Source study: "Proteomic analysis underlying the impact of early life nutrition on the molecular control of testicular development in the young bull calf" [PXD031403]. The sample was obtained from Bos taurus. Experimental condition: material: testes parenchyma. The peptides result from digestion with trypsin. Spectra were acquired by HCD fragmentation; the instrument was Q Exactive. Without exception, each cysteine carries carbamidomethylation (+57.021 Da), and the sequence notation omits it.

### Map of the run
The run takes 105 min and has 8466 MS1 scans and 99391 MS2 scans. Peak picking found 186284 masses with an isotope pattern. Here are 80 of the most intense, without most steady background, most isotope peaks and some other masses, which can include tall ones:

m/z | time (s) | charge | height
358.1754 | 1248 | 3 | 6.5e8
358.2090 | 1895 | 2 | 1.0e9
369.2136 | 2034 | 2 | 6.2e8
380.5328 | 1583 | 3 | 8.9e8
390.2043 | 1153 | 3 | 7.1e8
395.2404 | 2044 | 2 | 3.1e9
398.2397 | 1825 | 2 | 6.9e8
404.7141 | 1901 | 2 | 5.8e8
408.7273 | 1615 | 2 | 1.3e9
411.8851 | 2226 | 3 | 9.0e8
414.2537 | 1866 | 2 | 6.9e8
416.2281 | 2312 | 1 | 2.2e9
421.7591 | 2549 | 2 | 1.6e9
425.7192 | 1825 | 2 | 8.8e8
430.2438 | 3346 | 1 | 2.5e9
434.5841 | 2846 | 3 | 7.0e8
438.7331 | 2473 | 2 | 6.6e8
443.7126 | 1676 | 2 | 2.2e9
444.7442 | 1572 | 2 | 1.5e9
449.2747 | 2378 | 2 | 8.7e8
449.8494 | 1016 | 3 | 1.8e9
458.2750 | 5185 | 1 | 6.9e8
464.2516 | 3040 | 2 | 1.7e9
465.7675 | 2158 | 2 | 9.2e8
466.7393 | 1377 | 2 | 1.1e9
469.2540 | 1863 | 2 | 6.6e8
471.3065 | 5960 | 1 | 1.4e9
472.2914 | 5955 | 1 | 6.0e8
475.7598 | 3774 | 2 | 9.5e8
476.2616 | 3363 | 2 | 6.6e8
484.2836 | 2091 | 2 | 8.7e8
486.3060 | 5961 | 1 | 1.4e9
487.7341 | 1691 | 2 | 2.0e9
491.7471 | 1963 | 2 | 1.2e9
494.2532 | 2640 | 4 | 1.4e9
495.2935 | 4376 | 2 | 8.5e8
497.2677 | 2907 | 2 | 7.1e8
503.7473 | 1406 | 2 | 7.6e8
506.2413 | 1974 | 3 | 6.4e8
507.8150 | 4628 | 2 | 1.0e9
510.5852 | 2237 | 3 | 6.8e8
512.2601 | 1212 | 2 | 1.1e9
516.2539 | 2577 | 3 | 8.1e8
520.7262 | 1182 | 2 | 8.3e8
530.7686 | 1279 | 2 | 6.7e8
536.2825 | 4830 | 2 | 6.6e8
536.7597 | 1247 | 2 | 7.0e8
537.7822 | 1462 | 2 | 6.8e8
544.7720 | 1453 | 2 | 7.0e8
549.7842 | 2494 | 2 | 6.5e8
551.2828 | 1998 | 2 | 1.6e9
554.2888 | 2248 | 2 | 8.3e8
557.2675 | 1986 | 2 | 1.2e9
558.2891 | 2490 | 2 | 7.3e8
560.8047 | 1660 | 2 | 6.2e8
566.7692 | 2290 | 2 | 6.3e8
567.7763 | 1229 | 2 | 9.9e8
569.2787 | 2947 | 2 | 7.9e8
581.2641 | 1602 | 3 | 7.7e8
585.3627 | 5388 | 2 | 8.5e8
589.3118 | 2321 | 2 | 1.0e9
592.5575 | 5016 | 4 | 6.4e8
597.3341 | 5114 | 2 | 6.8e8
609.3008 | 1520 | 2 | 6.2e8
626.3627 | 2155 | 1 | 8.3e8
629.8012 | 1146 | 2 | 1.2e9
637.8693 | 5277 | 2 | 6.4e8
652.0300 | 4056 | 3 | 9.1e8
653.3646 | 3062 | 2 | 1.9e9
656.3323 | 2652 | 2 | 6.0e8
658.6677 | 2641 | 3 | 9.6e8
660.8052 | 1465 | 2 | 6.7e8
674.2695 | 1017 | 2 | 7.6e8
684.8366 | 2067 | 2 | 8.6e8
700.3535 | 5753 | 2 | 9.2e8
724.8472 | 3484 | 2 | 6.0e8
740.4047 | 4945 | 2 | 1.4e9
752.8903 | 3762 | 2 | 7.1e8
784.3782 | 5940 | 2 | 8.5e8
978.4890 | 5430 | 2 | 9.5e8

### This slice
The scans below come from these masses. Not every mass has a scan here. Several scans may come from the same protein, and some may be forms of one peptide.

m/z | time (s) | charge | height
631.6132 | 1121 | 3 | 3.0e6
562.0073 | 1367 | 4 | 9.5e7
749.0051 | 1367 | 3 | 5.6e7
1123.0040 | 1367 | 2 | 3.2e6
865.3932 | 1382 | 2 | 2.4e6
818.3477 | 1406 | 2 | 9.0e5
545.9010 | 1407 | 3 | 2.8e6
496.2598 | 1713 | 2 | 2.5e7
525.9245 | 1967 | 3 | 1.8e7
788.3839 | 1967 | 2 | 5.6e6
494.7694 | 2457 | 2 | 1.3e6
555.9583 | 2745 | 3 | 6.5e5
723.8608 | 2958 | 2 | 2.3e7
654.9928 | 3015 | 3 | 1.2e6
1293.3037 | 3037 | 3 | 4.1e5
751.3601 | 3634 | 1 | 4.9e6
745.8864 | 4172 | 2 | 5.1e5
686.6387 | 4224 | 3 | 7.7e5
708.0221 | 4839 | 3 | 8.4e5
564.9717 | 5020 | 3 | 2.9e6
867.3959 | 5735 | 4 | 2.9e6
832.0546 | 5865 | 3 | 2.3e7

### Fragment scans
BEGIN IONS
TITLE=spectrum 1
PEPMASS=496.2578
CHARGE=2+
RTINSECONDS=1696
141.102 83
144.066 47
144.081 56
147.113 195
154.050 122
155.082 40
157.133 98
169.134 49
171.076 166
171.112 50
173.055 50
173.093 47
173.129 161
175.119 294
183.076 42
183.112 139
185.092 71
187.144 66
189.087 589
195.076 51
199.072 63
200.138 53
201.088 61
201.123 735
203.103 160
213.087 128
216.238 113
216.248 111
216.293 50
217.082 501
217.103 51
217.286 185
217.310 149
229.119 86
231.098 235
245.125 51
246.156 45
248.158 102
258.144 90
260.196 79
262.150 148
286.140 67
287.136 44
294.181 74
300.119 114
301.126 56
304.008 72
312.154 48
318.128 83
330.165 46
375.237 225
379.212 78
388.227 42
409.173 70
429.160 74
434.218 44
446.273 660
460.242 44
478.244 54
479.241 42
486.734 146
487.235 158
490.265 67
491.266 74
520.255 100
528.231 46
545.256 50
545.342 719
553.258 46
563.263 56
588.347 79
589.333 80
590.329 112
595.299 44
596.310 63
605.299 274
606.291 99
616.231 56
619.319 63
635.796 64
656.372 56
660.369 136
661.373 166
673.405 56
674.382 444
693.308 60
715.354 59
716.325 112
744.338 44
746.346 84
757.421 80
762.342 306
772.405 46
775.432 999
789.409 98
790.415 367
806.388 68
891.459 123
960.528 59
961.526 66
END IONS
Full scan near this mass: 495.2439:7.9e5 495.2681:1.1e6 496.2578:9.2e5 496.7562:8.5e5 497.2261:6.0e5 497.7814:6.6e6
Marked peaks: y_7+ (775.432), y_5+ (545.342), y_4+ (446.273), a_2+ (189.087), b_2+ (217.082), y_6+ (674.382), y_1+ (175.119), y_3+ (375.237), y_2+ (262.150), b_3-H2O+ (300.119), b_3+ (318.128), y_7-H2O+ (757.421), y_7-H2O++ (379.212), b_4-H2O+ (429.160), b_2-H2O+ (199.072), y_6-H2O+ (656.372), y_2-NH3+ (245.125), int TEV-H2O (312.154), int TEV (330.165), b_5-H2O+ (528.231)
Proposed peptide: SETEVALSR
Estimated probability: 99%
Could also be: none
Protein: Microtubule-associated protein 4 (MAP4, P36225)

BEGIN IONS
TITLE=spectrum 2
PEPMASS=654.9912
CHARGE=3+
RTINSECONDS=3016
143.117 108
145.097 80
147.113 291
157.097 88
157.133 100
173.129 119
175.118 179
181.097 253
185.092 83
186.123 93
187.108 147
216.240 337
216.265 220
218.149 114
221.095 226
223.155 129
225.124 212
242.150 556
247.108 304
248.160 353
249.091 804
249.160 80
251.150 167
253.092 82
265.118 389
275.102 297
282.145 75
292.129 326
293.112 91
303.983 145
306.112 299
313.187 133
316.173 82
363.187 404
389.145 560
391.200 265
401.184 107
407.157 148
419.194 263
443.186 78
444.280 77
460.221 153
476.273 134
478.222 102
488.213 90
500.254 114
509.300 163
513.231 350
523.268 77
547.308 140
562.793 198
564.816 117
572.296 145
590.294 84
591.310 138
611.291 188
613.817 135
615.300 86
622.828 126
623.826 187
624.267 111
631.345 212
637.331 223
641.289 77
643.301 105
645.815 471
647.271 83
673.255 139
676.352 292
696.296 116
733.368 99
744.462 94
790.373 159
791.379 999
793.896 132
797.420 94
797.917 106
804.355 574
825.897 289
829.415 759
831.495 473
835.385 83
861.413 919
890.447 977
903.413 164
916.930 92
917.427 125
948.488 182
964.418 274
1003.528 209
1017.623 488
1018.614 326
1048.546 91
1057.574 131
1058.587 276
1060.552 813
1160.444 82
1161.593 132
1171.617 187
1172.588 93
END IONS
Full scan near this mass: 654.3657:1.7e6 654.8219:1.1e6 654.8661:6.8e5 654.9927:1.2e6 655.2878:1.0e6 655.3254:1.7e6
Marked peaks: y_16++ (861.413), y_16-CH4SO++ (829.415), b_2+ (242.150), y_1+ (147.113), y_15++ (825.897), b_2-NH3+ (225.124), y_11++ (623.826), y_14++ (790.373), b_3+ (313.187), y_15-CH4SO++ (793.896), y_17-NH3++ M+1 (917.427), y_2+ (218.149), y_17-NH3++ (916.930), y_9-NH3++ (523.268)
Proposed peptide: LQAADM[Oxidation]APSREAEM[Oxidation]VLAK
Estimated probability: 90%
Could also be: none
Protein: Microtubule-associated protein 4 (MAP4, P36225)
Probable co-eluting peptide: M[Oxidation]TGLVDEAIDTK (2+, m/z 654.82): y_2+ (248.160), b_2+ (249.091), b_3+ (306.112), y_3+ (363.187), b_4+ (419.194), y_4+ (476.273), y_5+ (547.308), y_6+ (676.352), y_7+ (791.379), y_8+ (890.447), y_9+ (1003.528), y_10+ (1060.552), y_11+ (1161.593)

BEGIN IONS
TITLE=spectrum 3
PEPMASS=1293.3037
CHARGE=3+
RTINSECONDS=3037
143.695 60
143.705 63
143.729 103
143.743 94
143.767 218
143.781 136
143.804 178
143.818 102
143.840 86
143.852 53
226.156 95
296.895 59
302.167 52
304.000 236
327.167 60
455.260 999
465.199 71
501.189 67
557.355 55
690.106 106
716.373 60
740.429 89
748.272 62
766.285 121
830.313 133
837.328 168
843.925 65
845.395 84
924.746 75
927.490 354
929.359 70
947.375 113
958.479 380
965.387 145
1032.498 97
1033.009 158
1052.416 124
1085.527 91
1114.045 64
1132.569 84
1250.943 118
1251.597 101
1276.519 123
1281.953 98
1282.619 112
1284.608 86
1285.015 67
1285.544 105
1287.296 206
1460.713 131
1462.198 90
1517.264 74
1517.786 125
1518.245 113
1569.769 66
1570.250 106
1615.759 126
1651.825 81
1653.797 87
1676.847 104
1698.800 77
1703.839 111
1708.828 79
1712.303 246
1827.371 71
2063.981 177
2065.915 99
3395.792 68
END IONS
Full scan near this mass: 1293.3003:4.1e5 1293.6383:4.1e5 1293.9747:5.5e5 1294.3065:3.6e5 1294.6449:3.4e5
Marked peaks: y_4+ (455.260), b_9+ (958.479), b_35++ (1712.303), prec-H2O+++ (1287.296), y_21+ (2063.981), y_21++ M+1 (1033.009), y_30++ (1460.713), b_16+ (1615.759), y_13-NH3+ (1282.619), b_35-NH3++ (1703.839), y_21++ (1032.498), b_2+ (226.156), b_21++ (1085.527), y_7+ (740.429), b_8+ (845.395), y_17+ (1651.825), y_18+ (1708.828), y_31++ (1517.264), b_17++ (843.925), b_22++ (1114.045)
Proposed peptide: KPSSQTSELPSETSGVAKPEEGPPTGSVSGNDITAPPNK
Estimated probability: 90%
Could also be: none
Protein: Microtubule-associated protein 4 (MAP4, P36225)

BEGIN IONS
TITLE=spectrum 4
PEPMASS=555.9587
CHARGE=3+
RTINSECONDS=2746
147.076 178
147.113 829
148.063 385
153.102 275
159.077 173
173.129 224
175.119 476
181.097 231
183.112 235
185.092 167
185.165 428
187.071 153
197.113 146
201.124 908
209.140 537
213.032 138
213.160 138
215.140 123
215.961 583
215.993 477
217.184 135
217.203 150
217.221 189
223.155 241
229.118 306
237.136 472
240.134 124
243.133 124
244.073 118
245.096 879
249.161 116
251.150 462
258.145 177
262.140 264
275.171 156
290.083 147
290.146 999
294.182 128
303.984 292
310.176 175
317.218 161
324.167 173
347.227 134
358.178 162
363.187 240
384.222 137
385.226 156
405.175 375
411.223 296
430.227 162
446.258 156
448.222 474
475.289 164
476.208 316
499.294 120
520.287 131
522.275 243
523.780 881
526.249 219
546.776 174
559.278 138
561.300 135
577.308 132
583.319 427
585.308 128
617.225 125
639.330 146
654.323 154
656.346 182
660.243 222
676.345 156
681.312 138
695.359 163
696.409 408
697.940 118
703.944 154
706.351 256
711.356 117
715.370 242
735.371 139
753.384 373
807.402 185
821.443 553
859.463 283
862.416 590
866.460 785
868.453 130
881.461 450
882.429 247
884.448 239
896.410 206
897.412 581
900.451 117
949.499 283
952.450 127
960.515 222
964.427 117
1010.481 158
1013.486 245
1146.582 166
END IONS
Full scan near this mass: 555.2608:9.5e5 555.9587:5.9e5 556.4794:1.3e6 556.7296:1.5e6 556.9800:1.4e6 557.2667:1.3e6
Marked peaks: y_1+ (147.113), a_2+ (209.140), b_2+ (237.136), y_5+ (583.319), y_6+ (696.409), y_7+ (859.463), b_7+ (706.351), y_13++ (715.370), y_8+ (960.515), b_8+ (807.402), b_3+ (324.167), y_10+ (1146.582), y_3+ (317.218), y_4+ (446.258), b_6+ (577.308), b_5+ (520.287), b_9-H2O+ (952.450)
Proposed peptide: HVSPVGETYIHEGLK
Estimated probability: 99%
Could also be: none
Protein: Anthrax toxin receptor (ANTXR2, A0AAA9RZM4)

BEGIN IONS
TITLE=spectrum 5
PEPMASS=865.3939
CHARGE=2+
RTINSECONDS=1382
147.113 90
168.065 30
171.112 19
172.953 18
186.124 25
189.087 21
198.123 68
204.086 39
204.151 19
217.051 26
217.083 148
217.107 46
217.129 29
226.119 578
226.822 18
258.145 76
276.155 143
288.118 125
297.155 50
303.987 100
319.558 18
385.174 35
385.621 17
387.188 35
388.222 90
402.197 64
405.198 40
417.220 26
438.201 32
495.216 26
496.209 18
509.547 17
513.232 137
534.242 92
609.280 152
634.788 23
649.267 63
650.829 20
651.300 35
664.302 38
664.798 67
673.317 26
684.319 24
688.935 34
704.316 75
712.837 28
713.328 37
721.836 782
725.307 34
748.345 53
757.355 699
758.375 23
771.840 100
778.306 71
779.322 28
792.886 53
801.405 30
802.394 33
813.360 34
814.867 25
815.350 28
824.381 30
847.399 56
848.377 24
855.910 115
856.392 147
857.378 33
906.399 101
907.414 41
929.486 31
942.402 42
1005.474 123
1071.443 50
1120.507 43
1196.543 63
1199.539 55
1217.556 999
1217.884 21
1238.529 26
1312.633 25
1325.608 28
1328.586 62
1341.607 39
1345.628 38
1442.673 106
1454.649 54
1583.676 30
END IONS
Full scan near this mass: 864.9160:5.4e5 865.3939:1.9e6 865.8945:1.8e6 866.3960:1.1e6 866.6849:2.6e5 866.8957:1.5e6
Marked peaks: y_10+ (1217.556), y_12++ (721.836), y_13++ (757.355), int PQ (226.119), y_10++ (609.280), b_2+ (217.083), prec-H2O++ (856.392), y_2+ (276.155), b_5+ (513.232), b_3+ (288.118), y_8+ (1005.474), y_12+ (1442.673), y_7+ (906.399), y_4+ (534.242), y_1+ (147.113), y_2-H2O+ (258.145), y_6+ (778.306), int PQ-CO (198.123), y_11-NH3++ (664.798), y_5+ (649.267), b_11+ (1196.543), y_11-NH3+ (1328.586), y_10-H2O+ (1199.539), b_13+ (1454.649), y_13-H2O++ (748.345), int APQ (297.155), y_9+ (1120.507), y_3+ (405.198), y_11+ (1345.628), y_11-H2O++ (664.302), y_12-NH3++ (713.328), b_4+ (385.174), y_3-H2O+ (387.188), b_7+ (725.307), int PQPD (438.201), b_8+ (824.381), b_14+ (1583.676), b_12+ (1325.608), y_12-H2O++ (712.837), b_5-H2O+ (495.216), y_11++ (673.317), y_14++ (814.867), int PDVKED (684.319), a_2+ (189.087), b_5-NH3+ (496.209)
Proposed peptide: TDAPQPDVKEDEEEK
Estimated probability: 99%
Could also be: none
Protein: Calnexin (CANX, A7Z066)

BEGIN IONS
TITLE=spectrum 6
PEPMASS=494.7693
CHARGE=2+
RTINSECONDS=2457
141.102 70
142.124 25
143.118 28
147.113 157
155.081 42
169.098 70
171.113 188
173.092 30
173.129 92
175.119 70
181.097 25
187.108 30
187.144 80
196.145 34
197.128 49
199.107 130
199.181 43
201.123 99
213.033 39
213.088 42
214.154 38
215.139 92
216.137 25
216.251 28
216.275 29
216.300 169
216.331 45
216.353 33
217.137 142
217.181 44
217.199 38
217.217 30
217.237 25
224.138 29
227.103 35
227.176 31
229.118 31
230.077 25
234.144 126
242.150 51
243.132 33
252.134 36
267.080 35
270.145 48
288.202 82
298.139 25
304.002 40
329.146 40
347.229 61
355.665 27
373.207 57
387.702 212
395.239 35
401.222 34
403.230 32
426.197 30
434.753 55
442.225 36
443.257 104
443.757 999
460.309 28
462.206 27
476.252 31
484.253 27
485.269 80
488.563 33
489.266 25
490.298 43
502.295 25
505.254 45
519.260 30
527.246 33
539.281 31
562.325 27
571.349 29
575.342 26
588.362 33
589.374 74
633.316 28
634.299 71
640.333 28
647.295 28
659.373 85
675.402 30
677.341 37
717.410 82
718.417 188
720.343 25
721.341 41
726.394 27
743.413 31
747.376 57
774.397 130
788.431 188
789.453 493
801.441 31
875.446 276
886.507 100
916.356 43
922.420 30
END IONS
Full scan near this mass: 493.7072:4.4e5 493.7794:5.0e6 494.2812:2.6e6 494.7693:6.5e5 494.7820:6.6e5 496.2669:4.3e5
Marked peaks: y_8+ (875.446), y_1+ (147.113), b_2+ (201.123), a_2+ (173.129), y_6+ (659.373), y_4+ (489.266)
Proposed peptide: ISEGLDNLK
Estimated probability: 90%
Could also be: none
Protein: Anthrax toxin receptor (ANTXR2, A0AAA9RZM4)
Probable co-eluting peptide: TPAEQLLSK (2+, m/z 493.78): b_2+ (199.107), y_2+ (234.144), b_3+ (270.145), y_3+ (347.229), b_5+ (527.246), b_6+ (640.333), y_6+ (717.410)

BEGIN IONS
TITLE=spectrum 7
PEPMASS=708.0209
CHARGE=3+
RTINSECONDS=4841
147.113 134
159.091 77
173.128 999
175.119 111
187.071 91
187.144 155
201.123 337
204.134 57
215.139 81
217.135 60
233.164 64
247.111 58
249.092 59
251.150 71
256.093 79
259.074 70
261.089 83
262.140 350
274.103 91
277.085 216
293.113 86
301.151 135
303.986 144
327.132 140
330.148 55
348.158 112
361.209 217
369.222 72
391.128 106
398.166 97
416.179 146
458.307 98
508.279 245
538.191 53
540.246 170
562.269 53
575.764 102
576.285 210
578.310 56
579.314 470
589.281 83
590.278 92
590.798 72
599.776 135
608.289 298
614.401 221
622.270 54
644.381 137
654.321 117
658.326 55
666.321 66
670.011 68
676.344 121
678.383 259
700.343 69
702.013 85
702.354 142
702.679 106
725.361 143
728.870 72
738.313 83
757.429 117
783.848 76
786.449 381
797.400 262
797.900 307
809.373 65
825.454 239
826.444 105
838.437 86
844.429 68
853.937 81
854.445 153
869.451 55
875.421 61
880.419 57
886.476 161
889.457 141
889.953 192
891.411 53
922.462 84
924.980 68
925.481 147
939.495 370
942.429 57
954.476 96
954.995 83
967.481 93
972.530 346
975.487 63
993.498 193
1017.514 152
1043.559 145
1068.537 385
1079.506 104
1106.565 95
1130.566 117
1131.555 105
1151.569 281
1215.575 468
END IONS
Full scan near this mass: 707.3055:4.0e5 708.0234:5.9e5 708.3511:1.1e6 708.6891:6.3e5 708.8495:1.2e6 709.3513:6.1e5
Marked peaks: y_8+ (786.449), y_9+ (972.530), y_14++ M+1 (797.900), y_14++ (797.400), y_6+ (614.401), y_16++ M+1 (889.953), b_10++ (540.246), y_15++ M+1 (854.445), y_17++ M+1 (925.481), b_5+ (416.179), y_10+ (1043.559), prec-NH3+++ (702.354), y_16++ (889.457), b_4-H2O+ (327.132), int GTAA (301.151), y_1+ (175.119), b_10+ (1079.506), b_11++ (575.764), y_4+ (458.307), b_5-H2O+ (398.166), b_3+ (274.103), prec-H2O+++ (702.013), y_15++ (853.937), b_3-H2O+ (256.093), immonium W (159.091), y_13++ (728.870), y_17++ (924.980), b_7+ (666.321), y_18++ (975.487), b_9+ (942.429)
Proposed peptide: DGTAAIHFEHAWGDGVAVLR
Estimated probability: 99%
Could also be: none
Protein: Carnitine O-palmitoyltransferase 2, mitochondrial (CPT2, Q2KJB7)
Probable co-eluting peptide: TVM[Oxidation]ENFVAFVDK (2+, m/z 708.35): y_1+ (147.113), b_2+ (201.123), y_2+ (262.140), b_3+ (348.158), y_3+ (361.209), y_4+ (508.279), y_5+ (579.314), y_6+ (678.383), b_6+ (738.313), y_7+ (825.454), y_8+ (939.495), y_9+ (1068.537), y_10+ (1215.575)

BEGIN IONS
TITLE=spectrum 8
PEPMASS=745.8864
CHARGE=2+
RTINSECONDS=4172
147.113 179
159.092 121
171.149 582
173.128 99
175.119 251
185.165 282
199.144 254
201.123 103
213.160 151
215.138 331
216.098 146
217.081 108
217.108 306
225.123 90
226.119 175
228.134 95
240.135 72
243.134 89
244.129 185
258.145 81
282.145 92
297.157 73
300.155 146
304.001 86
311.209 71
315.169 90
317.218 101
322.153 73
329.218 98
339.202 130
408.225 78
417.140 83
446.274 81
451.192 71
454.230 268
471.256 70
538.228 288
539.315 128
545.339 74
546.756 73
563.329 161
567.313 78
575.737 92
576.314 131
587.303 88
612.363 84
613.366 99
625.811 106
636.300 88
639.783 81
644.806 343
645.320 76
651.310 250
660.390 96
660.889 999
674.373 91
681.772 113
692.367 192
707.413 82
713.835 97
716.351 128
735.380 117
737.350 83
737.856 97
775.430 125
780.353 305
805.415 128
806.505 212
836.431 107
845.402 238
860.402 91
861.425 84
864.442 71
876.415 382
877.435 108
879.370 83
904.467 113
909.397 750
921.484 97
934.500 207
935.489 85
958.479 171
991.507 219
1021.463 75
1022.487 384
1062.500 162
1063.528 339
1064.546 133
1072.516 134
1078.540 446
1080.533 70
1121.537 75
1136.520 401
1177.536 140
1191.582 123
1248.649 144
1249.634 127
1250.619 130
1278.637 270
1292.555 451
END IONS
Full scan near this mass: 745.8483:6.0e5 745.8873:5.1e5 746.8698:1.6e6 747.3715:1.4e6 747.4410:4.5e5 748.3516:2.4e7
Compared with scan 1, this peptide measures about 499.26 Da heavier. The peaks in common include that scan's y_1+, y_4+, y_5+, y_6+ and y_7+. Shifted by that mass: that scan's b_2+ to 716.351 (b_7+ here).
Marked peaks: y_10+ (1078.540), a_2+ (215.138), y_1+ (175.119), y_9+ (991.507), b_3+ (300.155), y_12+ (1248.649), b_7+ (716.351), y_7+ (775.430), y_8+ (904.467), b_3-H2O+ (282.145), y_6+ (674.373), b_2-H2O+ (225.123), b_2+ (243.134), b_6+ (587.303), y_4+ (446.274), y_5+ (545.339)
Proposed peptide: EIGLSSETEVALSR
Estimated probability: 90%
Could also be: none
Protein: Microtubule-associated protein 4 (MAP4, P36225)

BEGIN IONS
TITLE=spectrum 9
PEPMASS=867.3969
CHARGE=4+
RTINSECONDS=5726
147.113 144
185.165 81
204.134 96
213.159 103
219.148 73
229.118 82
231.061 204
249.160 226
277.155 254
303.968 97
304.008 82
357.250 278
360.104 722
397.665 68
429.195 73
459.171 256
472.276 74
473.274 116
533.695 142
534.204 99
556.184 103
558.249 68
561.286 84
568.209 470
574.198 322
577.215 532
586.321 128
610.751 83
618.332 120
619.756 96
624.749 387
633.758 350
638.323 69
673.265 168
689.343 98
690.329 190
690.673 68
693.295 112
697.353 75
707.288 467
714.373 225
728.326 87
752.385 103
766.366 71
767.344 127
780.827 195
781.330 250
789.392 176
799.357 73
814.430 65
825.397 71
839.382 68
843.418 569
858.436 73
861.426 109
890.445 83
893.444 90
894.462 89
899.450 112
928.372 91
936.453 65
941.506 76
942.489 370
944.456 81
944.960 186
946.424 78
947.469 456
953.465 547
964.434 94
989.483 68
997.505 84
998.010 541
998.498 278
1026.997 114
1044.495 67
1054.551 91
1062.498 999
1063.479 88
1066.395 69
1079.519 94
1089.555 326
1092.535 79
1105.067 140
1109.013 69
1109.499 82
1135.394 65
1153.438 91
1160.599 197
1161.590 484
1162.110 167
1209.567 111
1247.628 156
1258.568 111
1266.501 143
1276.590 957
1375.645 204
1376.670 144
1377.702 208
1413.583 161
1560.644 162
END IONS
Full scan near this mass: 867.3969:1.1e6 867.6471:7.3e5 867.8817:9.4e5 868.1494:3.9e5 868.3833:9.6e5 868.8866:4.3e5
Marked peaks: y_7+ (843.418), y_18++ (953.465), b_10++ (577.215), b_10-H2O++ (568.209), b_12++ (707.288), b_11-H2O++ (624.749), y_8+ (942.489), b_11++ (633.758), y_9+ (1089.555), y_3+ (357.250), b_13++ M+1 (781.330), y_6+ (714.373), y_10+ (1160.599), b_13++ (780.827), y_18-NH3++ (944.960), b_13+ (1560.644), b_12+ (1413.583), y_11+ (1247.628), y_1+ (147.113), b_11+ (1266.501), b_9++ (533.695), y_5+ (586.321), y_19++ (1026.997), y_16++ (861.426), b_10+ (1153.438), y_18-H2O++ (944.456), y_6-NH3+ (697.353), y_4+ (472.276), b_9+ (1066.395), int PSGTTN (558.249)
Proposed peptide: M[Oxidation]HHDDGLEDSLFFPSGTTNTSAFVEQNDPLK selected as M+1
Estimated probability: 90%
Could also be: none
Protein: a variant or close relative of Microtubule-associated protein 4 (MAP4, P36225)

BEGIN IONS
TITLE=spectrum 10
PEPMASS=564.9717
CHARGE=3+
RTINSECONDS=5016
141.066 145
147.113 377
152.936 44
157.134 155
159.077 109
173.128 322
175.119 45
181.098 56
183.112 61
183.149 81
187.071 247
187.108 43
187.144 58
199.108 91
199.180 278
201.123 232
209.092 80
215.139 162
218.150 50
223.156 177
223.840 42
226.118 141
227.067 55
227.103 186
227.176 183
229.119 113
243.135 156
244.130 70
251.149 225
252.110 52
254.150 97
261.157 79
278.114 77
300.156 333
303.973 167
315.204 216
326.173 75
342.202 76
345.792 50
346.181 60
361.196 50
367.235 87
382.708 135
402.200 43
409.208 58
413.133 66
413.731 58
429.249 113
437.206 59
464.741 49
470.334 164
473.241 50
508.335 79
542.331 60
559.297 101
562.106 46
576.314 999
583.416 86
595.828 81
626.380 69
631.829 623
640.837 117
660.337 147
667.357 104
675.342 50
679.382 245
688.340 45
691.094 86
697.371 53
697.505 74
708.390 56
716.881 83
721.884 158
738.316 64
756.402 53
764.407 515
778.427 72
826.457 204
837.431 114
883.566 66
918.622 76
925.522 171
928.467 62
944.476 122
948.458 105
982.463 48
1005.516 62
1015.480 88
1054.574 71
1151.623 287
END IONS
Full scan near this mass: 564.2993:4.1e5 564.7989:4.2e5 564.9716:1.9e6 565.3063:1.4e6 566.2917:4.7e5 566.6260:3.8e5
Marked peaks: y_10++ (576.314), y_11-H2O++ (631.829), y_1+ (147.113), b_3+ (300.156), y_10+ (1151.623), b_2+ (187.071), y_6+ (679.382), y_2-NH3+ (201.123), y_3+ (315.204), y_7+ (826.457), y_8+ (925.522), y_11++ (640.837), y_4+ (429.249), a_2+ (159.077), prec-NH3+++ (559.297), int DLL (342.202), int PEV (326.173), y_9+ (1054.574), y_5+ (542.331), y_7++ (413.731), y_12++ (697.371), y_2+ (218.150), int PEVF (473.241)
Proposed peptide: ADLLEPEVFHLNPAK
Estimated probability: 99%
Could also be: none
Protein: Carnitine O-palmitoyltransferase 2, mitochondrial (CPT2, Q2KJB7)

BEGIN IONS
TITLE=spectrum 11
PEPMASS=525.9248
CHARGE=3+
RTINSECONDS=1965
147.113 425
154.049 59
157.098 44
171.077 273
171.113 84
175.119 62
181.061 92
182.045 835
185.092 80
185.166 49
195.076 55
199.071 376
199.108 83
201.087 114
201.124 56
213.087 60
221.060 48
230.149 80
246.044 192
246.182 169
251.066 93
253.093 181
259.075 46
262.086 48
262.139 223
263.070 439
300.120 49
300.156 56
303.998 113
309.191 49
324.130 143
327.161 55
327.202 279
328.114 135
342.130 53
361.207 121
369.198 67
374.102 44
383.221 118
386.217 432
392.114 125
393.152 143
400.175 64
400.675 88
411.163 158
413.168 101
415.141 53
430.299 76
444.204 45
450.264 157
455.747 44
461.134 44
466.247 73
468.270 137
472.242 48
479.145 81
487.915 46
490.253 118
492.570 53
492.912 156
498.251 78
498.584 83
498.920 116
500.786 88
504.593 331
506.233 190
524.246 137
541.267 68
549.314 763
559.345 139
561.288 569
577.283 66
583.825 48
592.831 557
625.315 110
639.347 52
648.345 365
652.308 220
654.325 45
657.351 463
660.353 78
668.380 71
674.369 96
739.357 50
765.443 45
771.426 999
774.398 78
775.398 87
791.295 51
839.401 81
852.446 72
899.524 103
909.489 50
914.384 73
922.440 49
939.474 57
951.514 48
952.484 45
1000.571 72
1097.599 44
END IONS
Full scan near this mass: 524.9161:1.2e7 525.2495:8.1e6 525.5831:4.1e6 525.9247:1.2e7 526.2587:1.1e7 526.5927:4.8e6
Marked peaks: y_7+ (771.426), y_10++ (549.314), y_11++ (592.831), y_12++ (657.351), b_2+ (263.070), y_7++ (386.217), y_1+ (147.113), b_2-CH4SO+ (199.071), y_12-H2O++ (648.345), prec-CH4SO+++ (504.593), int PTK (327.202), y_2+ (246.182), y_8++ (450.264), y_5+ (559.345), b_3-CH4SO+ (328.114), b_3+ (392.114), y_8+ (899.524), int PDEA (413.168), y_6+ (674.369), y_9++ (500.786), b_4+ (479.145), y_4+ (430.299), y_9+ (1000.571), int PDE (342.130), int PTK-H2O (309.191), y_11-H2O++ (583.825), b_3-H2O+ (374.102), b_4-H2O+ (461.134)
Proposed peptide: DM[Oxidation]ESPTKPDEALVK
Estimated probability: 99%
Could also be: none
Protein: Microtubule-associated protein 4 (MAP4, P36225)

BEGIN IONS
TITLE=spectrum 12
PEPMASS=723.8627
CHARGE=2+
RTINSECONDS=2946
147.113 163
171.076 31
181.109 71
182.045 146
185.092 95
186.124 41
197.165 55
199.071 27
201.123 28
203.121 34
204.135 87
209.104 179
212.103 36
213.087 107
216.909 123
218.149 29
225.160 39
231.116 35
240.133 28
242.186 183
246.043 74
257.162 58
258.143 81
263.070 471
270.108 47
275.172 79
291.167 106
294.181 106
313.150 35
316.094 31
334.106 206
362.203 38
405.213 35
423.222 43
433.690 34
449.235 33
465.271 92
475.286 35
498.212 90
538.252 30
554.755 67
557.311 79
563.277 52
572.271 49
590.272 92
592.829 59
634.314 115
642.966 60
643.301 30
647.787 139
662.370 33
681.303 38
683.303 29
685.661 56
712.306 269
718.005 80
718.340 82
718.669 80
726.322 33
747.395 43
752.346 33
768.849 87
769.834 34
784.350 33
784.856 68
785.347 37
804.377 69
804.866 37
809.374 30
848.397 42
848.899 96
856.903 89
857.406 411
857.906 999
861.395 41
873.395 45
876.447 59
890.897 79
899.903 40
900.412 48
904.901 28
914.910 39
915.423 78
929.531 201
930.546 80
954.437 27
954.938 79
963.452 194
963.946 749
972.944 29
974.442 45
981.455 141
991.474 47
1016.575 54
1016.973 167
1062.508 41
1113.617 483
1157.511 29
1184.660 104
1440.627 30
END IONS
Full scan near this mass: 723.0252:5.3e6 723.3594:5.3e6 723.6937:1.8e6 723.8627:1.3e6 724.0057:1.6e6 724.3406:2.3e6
Marked peaks: y_11+ (1113.617), b_2+ (263.070), b_3+ (334.106), y_9+ (929.531), y_1+ (147.113), y_12+ (1184.660), y_9++ (465.271), y_11++ (557.311), y_12++ (592.829), y_10+ (1016.575), b_3-CH4SO+ (270.108), b_8+ (785.347), y_6+ (662.370), b_3-H2O+ (316.094), y_2+ (218.149), y_2-NH3+ (201.123), b_2-CH4SO+ (199.071)
Proposed peptide: DM[Oxidation]APSPGIETTLAK
Estimated probability: 99%
Could also be: none
Protein: Microtubule-associated protein 4 (MAP4, P36225)
Probable co-eluting peptide: HAEQERDELADEIANSASGK (3+, m/z 724.01): y_2+ (204.135), b_2+ (209.104), y_3+ (291.167), y_4+ (362.203), y_5+ (449.235), y_6+ (563.277), y_7+ (634.314), y_8+ (747.395), y_9+ (876.447), y_10+ (991.474), y_11+ (1062.508)

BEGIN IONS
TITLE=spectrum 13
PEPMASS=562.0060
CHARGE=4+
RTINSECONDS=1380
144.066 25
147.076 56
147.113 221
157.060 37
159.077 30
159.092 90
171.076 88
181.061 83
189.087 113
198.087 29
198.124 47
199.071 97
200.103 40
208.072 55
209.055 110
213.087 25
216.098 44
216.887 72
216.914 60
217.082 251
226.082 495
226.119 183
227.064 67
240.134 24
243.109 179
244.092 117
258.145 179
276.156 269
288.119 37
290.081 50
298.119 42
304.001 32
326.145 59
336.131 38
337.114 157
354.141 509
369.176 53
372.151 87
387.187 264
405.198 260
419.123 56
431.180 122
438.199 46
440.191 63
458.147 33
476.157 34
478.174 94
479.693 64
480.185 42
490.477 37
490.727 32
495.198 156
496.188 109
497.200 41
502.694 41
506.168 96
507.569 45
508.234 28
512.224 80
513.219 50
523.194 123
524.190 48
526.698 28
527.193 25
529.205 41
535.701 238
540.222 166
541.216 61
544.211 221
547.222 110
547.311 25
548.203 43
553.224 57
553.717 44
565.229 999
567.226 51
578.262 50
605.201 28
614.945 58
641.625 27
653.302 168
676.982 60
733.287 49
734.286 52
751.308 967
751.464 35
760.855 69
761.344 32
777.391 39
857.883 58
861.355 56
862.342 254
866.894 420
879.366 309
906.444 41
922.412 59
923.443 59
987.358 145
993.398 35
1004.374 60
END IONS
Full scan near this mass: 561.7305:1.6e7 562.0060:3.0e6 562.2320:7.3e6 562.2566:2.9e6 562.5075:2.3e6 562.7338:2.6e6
Compared with scan 5, this peptide measures about 515.22 Da heavier. Shared peaks include that scan's b_2+, b_3+, y_1+, y_2+ and y_3+. Shifted by that mass, divided by the ion's charge: scan 5's y_10++ to 866.894 (y_14++ here).
Marked peaks: y_14++ (866.894), y_2+ (276.156), y_3-H2O+ (387.187), y_3+ (405.198), b_2+ (217.082), y_1+ (147.113), y_2-H2O+ (258.145), y_16+++ (653.302), a_2+ (189.087), b_2-H2O+ (199.071), y_12++ (760.855), y_17+++ (676.982), y_15-NH3++ (922.412), y_14-H2O++ (857.883), y_14+++ (578.262), int PQPD (438.199), y_12+++ (507.569), b_3+ (288.119)
Proposed peptide: TDAPQPDVKEDEEEKEEEK
Estimated probability: 90%
Could also be: none
Protein: Calnexin (CANX, A7Z066)

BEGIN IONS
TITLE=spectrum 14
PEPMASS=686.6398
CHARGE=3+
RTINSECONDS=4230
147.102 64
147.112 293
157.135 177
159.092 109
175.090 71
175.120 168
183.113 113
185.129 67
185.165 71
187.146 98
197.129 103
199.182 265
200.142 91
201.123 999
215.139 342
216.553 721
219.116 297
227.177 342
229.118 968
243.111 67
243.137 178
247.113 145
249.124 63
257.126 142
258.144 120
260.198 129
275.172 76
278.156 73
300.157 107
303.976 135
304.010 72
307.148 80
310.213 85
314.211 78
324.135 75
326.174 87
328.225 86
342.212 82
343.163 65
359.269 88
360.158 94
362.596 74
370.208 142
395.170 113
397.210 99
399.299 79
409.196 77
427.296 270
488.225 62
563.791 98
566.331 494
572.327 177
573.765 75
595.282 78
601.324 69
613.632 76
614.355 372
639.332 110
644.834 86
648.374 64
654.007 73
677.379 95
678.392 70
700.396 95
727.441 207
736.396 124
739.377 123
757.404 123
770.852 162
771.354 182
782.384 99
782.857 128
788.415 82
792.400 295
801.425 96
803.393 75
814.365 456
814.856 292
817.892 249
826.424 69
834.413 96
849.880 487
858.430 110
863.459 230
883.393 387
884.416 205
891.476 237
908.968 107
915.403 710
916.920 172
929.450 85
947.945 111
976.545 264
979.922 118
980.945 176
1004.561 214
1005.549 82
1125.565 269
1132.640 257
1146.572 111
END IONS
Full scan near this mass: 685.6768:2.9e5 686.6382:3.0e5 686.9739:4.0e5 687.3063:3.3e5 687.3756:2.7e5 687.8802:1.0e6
Marked peaks: a_2+ (201.123), b_2+ (229.118), y_16++ (915.403), y_15++ (849.880), y_14++ (814.365), y_1+ (147.112), y_13++ M+1 (771.354), y_13++ (770.852), y_17++ (979.922), b_3+ (360.158), y_3+ (409.196), y_2+ (278.156)
Proposed peptide: VEMASGEERAEALEM[Oxidation]MMK
Estimated probability: 85%
Could also be: none of these (confidence 15%)
Protein: Microtubule-associated protein 4 (MAP4, P36225)

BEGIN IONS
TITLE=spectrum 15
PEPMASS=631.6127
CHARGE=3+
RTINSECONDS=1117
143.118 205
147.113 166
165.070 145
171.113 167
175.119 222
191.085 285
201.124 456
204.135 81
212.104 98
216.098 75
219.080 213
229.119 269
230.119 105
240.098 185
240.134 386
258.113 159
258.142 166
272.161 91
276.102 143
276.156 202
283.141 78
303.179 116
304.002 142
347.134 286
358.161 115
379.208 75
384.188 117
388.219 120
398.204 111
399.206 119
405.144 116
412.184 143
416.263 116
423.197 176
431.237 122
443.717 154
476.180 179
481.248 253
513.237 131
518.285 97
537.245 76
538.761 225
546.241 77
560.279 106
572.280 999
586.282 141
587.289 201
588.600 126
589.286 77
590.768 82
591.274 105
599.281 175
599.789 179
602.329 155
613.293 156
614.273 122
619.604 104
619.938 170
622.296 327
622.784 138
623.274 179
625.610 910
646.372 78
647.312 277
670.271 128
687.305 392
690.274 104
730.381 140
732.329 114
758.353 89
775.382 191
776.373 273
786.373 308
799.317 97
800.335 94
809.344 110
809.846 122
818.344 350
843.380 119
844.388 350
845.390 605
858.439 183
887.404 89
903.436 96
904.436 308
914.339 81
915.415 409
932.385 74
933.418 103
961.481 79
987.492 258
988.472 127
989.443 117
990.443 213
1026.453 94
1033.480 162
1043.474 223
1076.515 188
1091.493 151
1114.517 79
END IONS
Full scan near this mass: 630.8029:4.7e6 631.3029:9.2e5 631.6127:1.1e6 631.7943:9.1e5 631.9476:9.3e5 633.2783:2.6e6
Marked peaks: prec-H2O+++ (625.610), b_2-H2O+ (240.134), y_14++ (818.344), y_8++ (481.248), y_9++ (538.761), y_2+ (276.156), y_9+ (1076.515), b_2+ (258.142), y_1+ (147.113), b_4-H2O+ (412.184), b_6-H2O+ (670.271), y_15+++ (588.600), y_14-NH3++ (809.846), y_6++ (388.219), y_12++ (732.329), b_14++ (809.344), y_4+ (518.285), b_7-H2O+ (799.317), b_14-H2O++ (800.335), b_8-H2O+ (914.339), y_8+ (961.481), y_5+ (646.372), y_6-H2O++ (379.208)
Proposed peptide: EKGDEEEDGEEKLEEK
Estimated probability: 99%
Could also be: none
Protein: Calnexin (CANX, A7Z066)

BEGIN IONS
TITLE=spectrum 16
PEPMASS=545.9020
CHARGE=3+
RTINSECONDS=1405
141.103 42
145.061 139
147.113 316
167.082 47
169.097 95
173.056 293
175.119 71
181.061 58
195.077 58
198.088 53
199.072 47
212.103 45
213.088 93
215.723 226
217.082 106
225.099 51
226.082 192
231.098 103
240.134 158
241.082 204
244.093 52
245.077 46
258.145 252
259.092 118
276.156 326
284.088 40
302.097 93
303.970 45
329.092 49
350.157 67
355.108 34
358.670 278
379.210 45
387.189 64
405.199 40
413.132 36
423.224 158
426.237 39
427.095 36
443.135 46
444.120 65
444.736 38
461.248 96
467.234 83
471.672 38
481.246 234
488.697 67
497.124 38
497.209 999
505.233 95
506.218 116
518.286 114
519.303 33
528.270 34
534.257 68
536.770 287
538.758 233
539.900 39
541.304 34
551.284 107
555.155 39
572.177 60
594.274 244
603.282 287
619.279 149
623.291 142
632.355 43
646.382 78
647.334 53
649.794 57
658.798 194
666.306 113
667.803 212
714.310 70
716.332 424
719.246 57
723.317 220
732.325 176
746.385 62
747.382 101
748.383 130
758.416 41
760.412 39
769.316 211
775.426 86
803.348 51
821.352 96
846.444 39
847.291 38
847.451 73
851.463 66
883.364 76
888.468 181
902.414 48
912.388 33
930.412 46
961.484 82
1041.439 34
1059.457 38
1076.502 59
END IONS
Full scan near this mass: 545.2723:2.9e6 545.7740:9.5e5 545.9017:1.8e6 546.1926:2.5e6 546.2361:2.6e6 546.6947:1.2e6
Against scan 15, the neutral mass is about 257.13 Da lighter. The peaks in common include that scan's y_1+, y_2+, y_4+, y_5+, y_8+, y_8++, y_9++ and y_12++.
Marked peaks: y_2+ (276.156), y_1+ (147.113), b_2+ (173.056), y_10++ (603.282), y_2-H2O+ (258.145), y_10-H2O++ (594.274), y_8++ (481.246), y_9++ (538.758), y_12-H2O++ (723.317), y_11++ (667.803), y_11-H2O++ (658.798), y_12++ (732.325), a_2+ (145.061), y_4+ (518.286), b_3+ (302.097), y_6+ (775.426), y_8+ (961.484), y_5+ (646.382), y_3-H2O+ (387.189), y_6-H2O++ (379.210), b_3-H2O+ (284.088), y_3+ (405.199), prec-H2O+++ (539.900), b_4-H2O+ (413.132)
Proposed peptide: GDEEEDGEEKLEEK
Estimated probability: 99%
Could also be: none
Protein: Calnexin (CANX, A7Z066)

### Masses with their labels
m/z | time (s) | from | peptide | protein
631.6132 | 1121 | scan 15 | EKGDEEEDGEEKLEEK | CANX
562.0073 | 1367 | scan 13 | TDAPQPDVKEDEEEKEEEK | CANX
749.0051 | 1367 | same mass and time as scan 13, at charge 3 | TDAPQPDVKEDEEEKEEEK | CANX
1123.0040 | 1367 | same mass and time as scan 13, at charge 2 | TDAPQPDVKEDEEEKEEEK | CANX
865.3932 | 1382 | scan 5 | TDAPQPDVKEDEEEK | CANX
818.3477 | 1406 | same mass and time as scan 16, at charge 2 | GDEEEDGEEKLEEK | CANX
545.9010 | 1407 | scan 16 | GDEEEDGEEKLEEK | CANX
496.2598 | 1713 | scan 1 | SETEVALSR | MAP4
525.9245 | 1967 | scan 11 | DM[Oxidation]ESPTKPDEALVK | MAP4
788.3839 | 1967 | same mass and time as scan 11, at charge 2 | DM[Oxidation]ESPTKPDEALVK | MAP4
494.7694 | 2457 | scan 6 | ISEGLDNLK | ANTXR2
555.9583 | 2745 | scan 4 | HVSPVGETYIHEGLK | ANTXR2
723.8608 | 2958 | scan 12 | DM[Oxidation]APSPGIETTLAK | MAP4
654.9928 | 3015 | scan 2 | LQAADM[Oxidation]APSREAEM[Oxidation]VLAK | MAP4
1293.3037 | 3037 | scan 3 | KPSSQTSELPSETSGVAKPEEGPPTGSVSGNDITAPPNK | MAP4
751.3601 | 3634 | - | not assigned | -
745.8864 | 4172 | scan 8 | EIGLSSETEVALSR | MAP4
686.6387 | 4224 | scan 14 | VEMASGEERAEALEM[Oxidation]MMK | MAP4
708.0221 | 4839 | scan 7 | DGTAAIHFEHAWGDGVAVLR | CPT2
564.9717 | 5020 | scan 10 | ADLLEPEVFHLNPAK | CPT2
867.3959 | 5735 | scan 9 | M[Oxidation]HHDDGLEDSLFFPSGTTNTSAFVEQNDPLK selected as M+1 | a variant or close relative of MAP4
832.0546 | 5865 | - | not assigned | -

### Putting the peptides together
- Scans 1, 2, 3, 8, 9, 11, 12 and 14: 8 peptides of Microtubule-associated protein 4 (MAP4, P36225) or of its close relatives.
- Scans 4 and 6: 2 peptides of Anthrax toxin receptor (ANTXR2, A0AAA9RZM4). These scans cover residues 102-125 of its 516 residues.
- Scans 5, 13, 15 and 16: 4 peptides of Calnexin (CANX, A7Z066). These scans cover residues 518-552 of its 593 residues.
- Scans 7 and 10: 2 peptides of Carnitine O-palmitoyltransferase 2, mitochondrial (CPT2, Q2KJB7). These scans cover residues 168-182 and 363-382 of its 658 residues.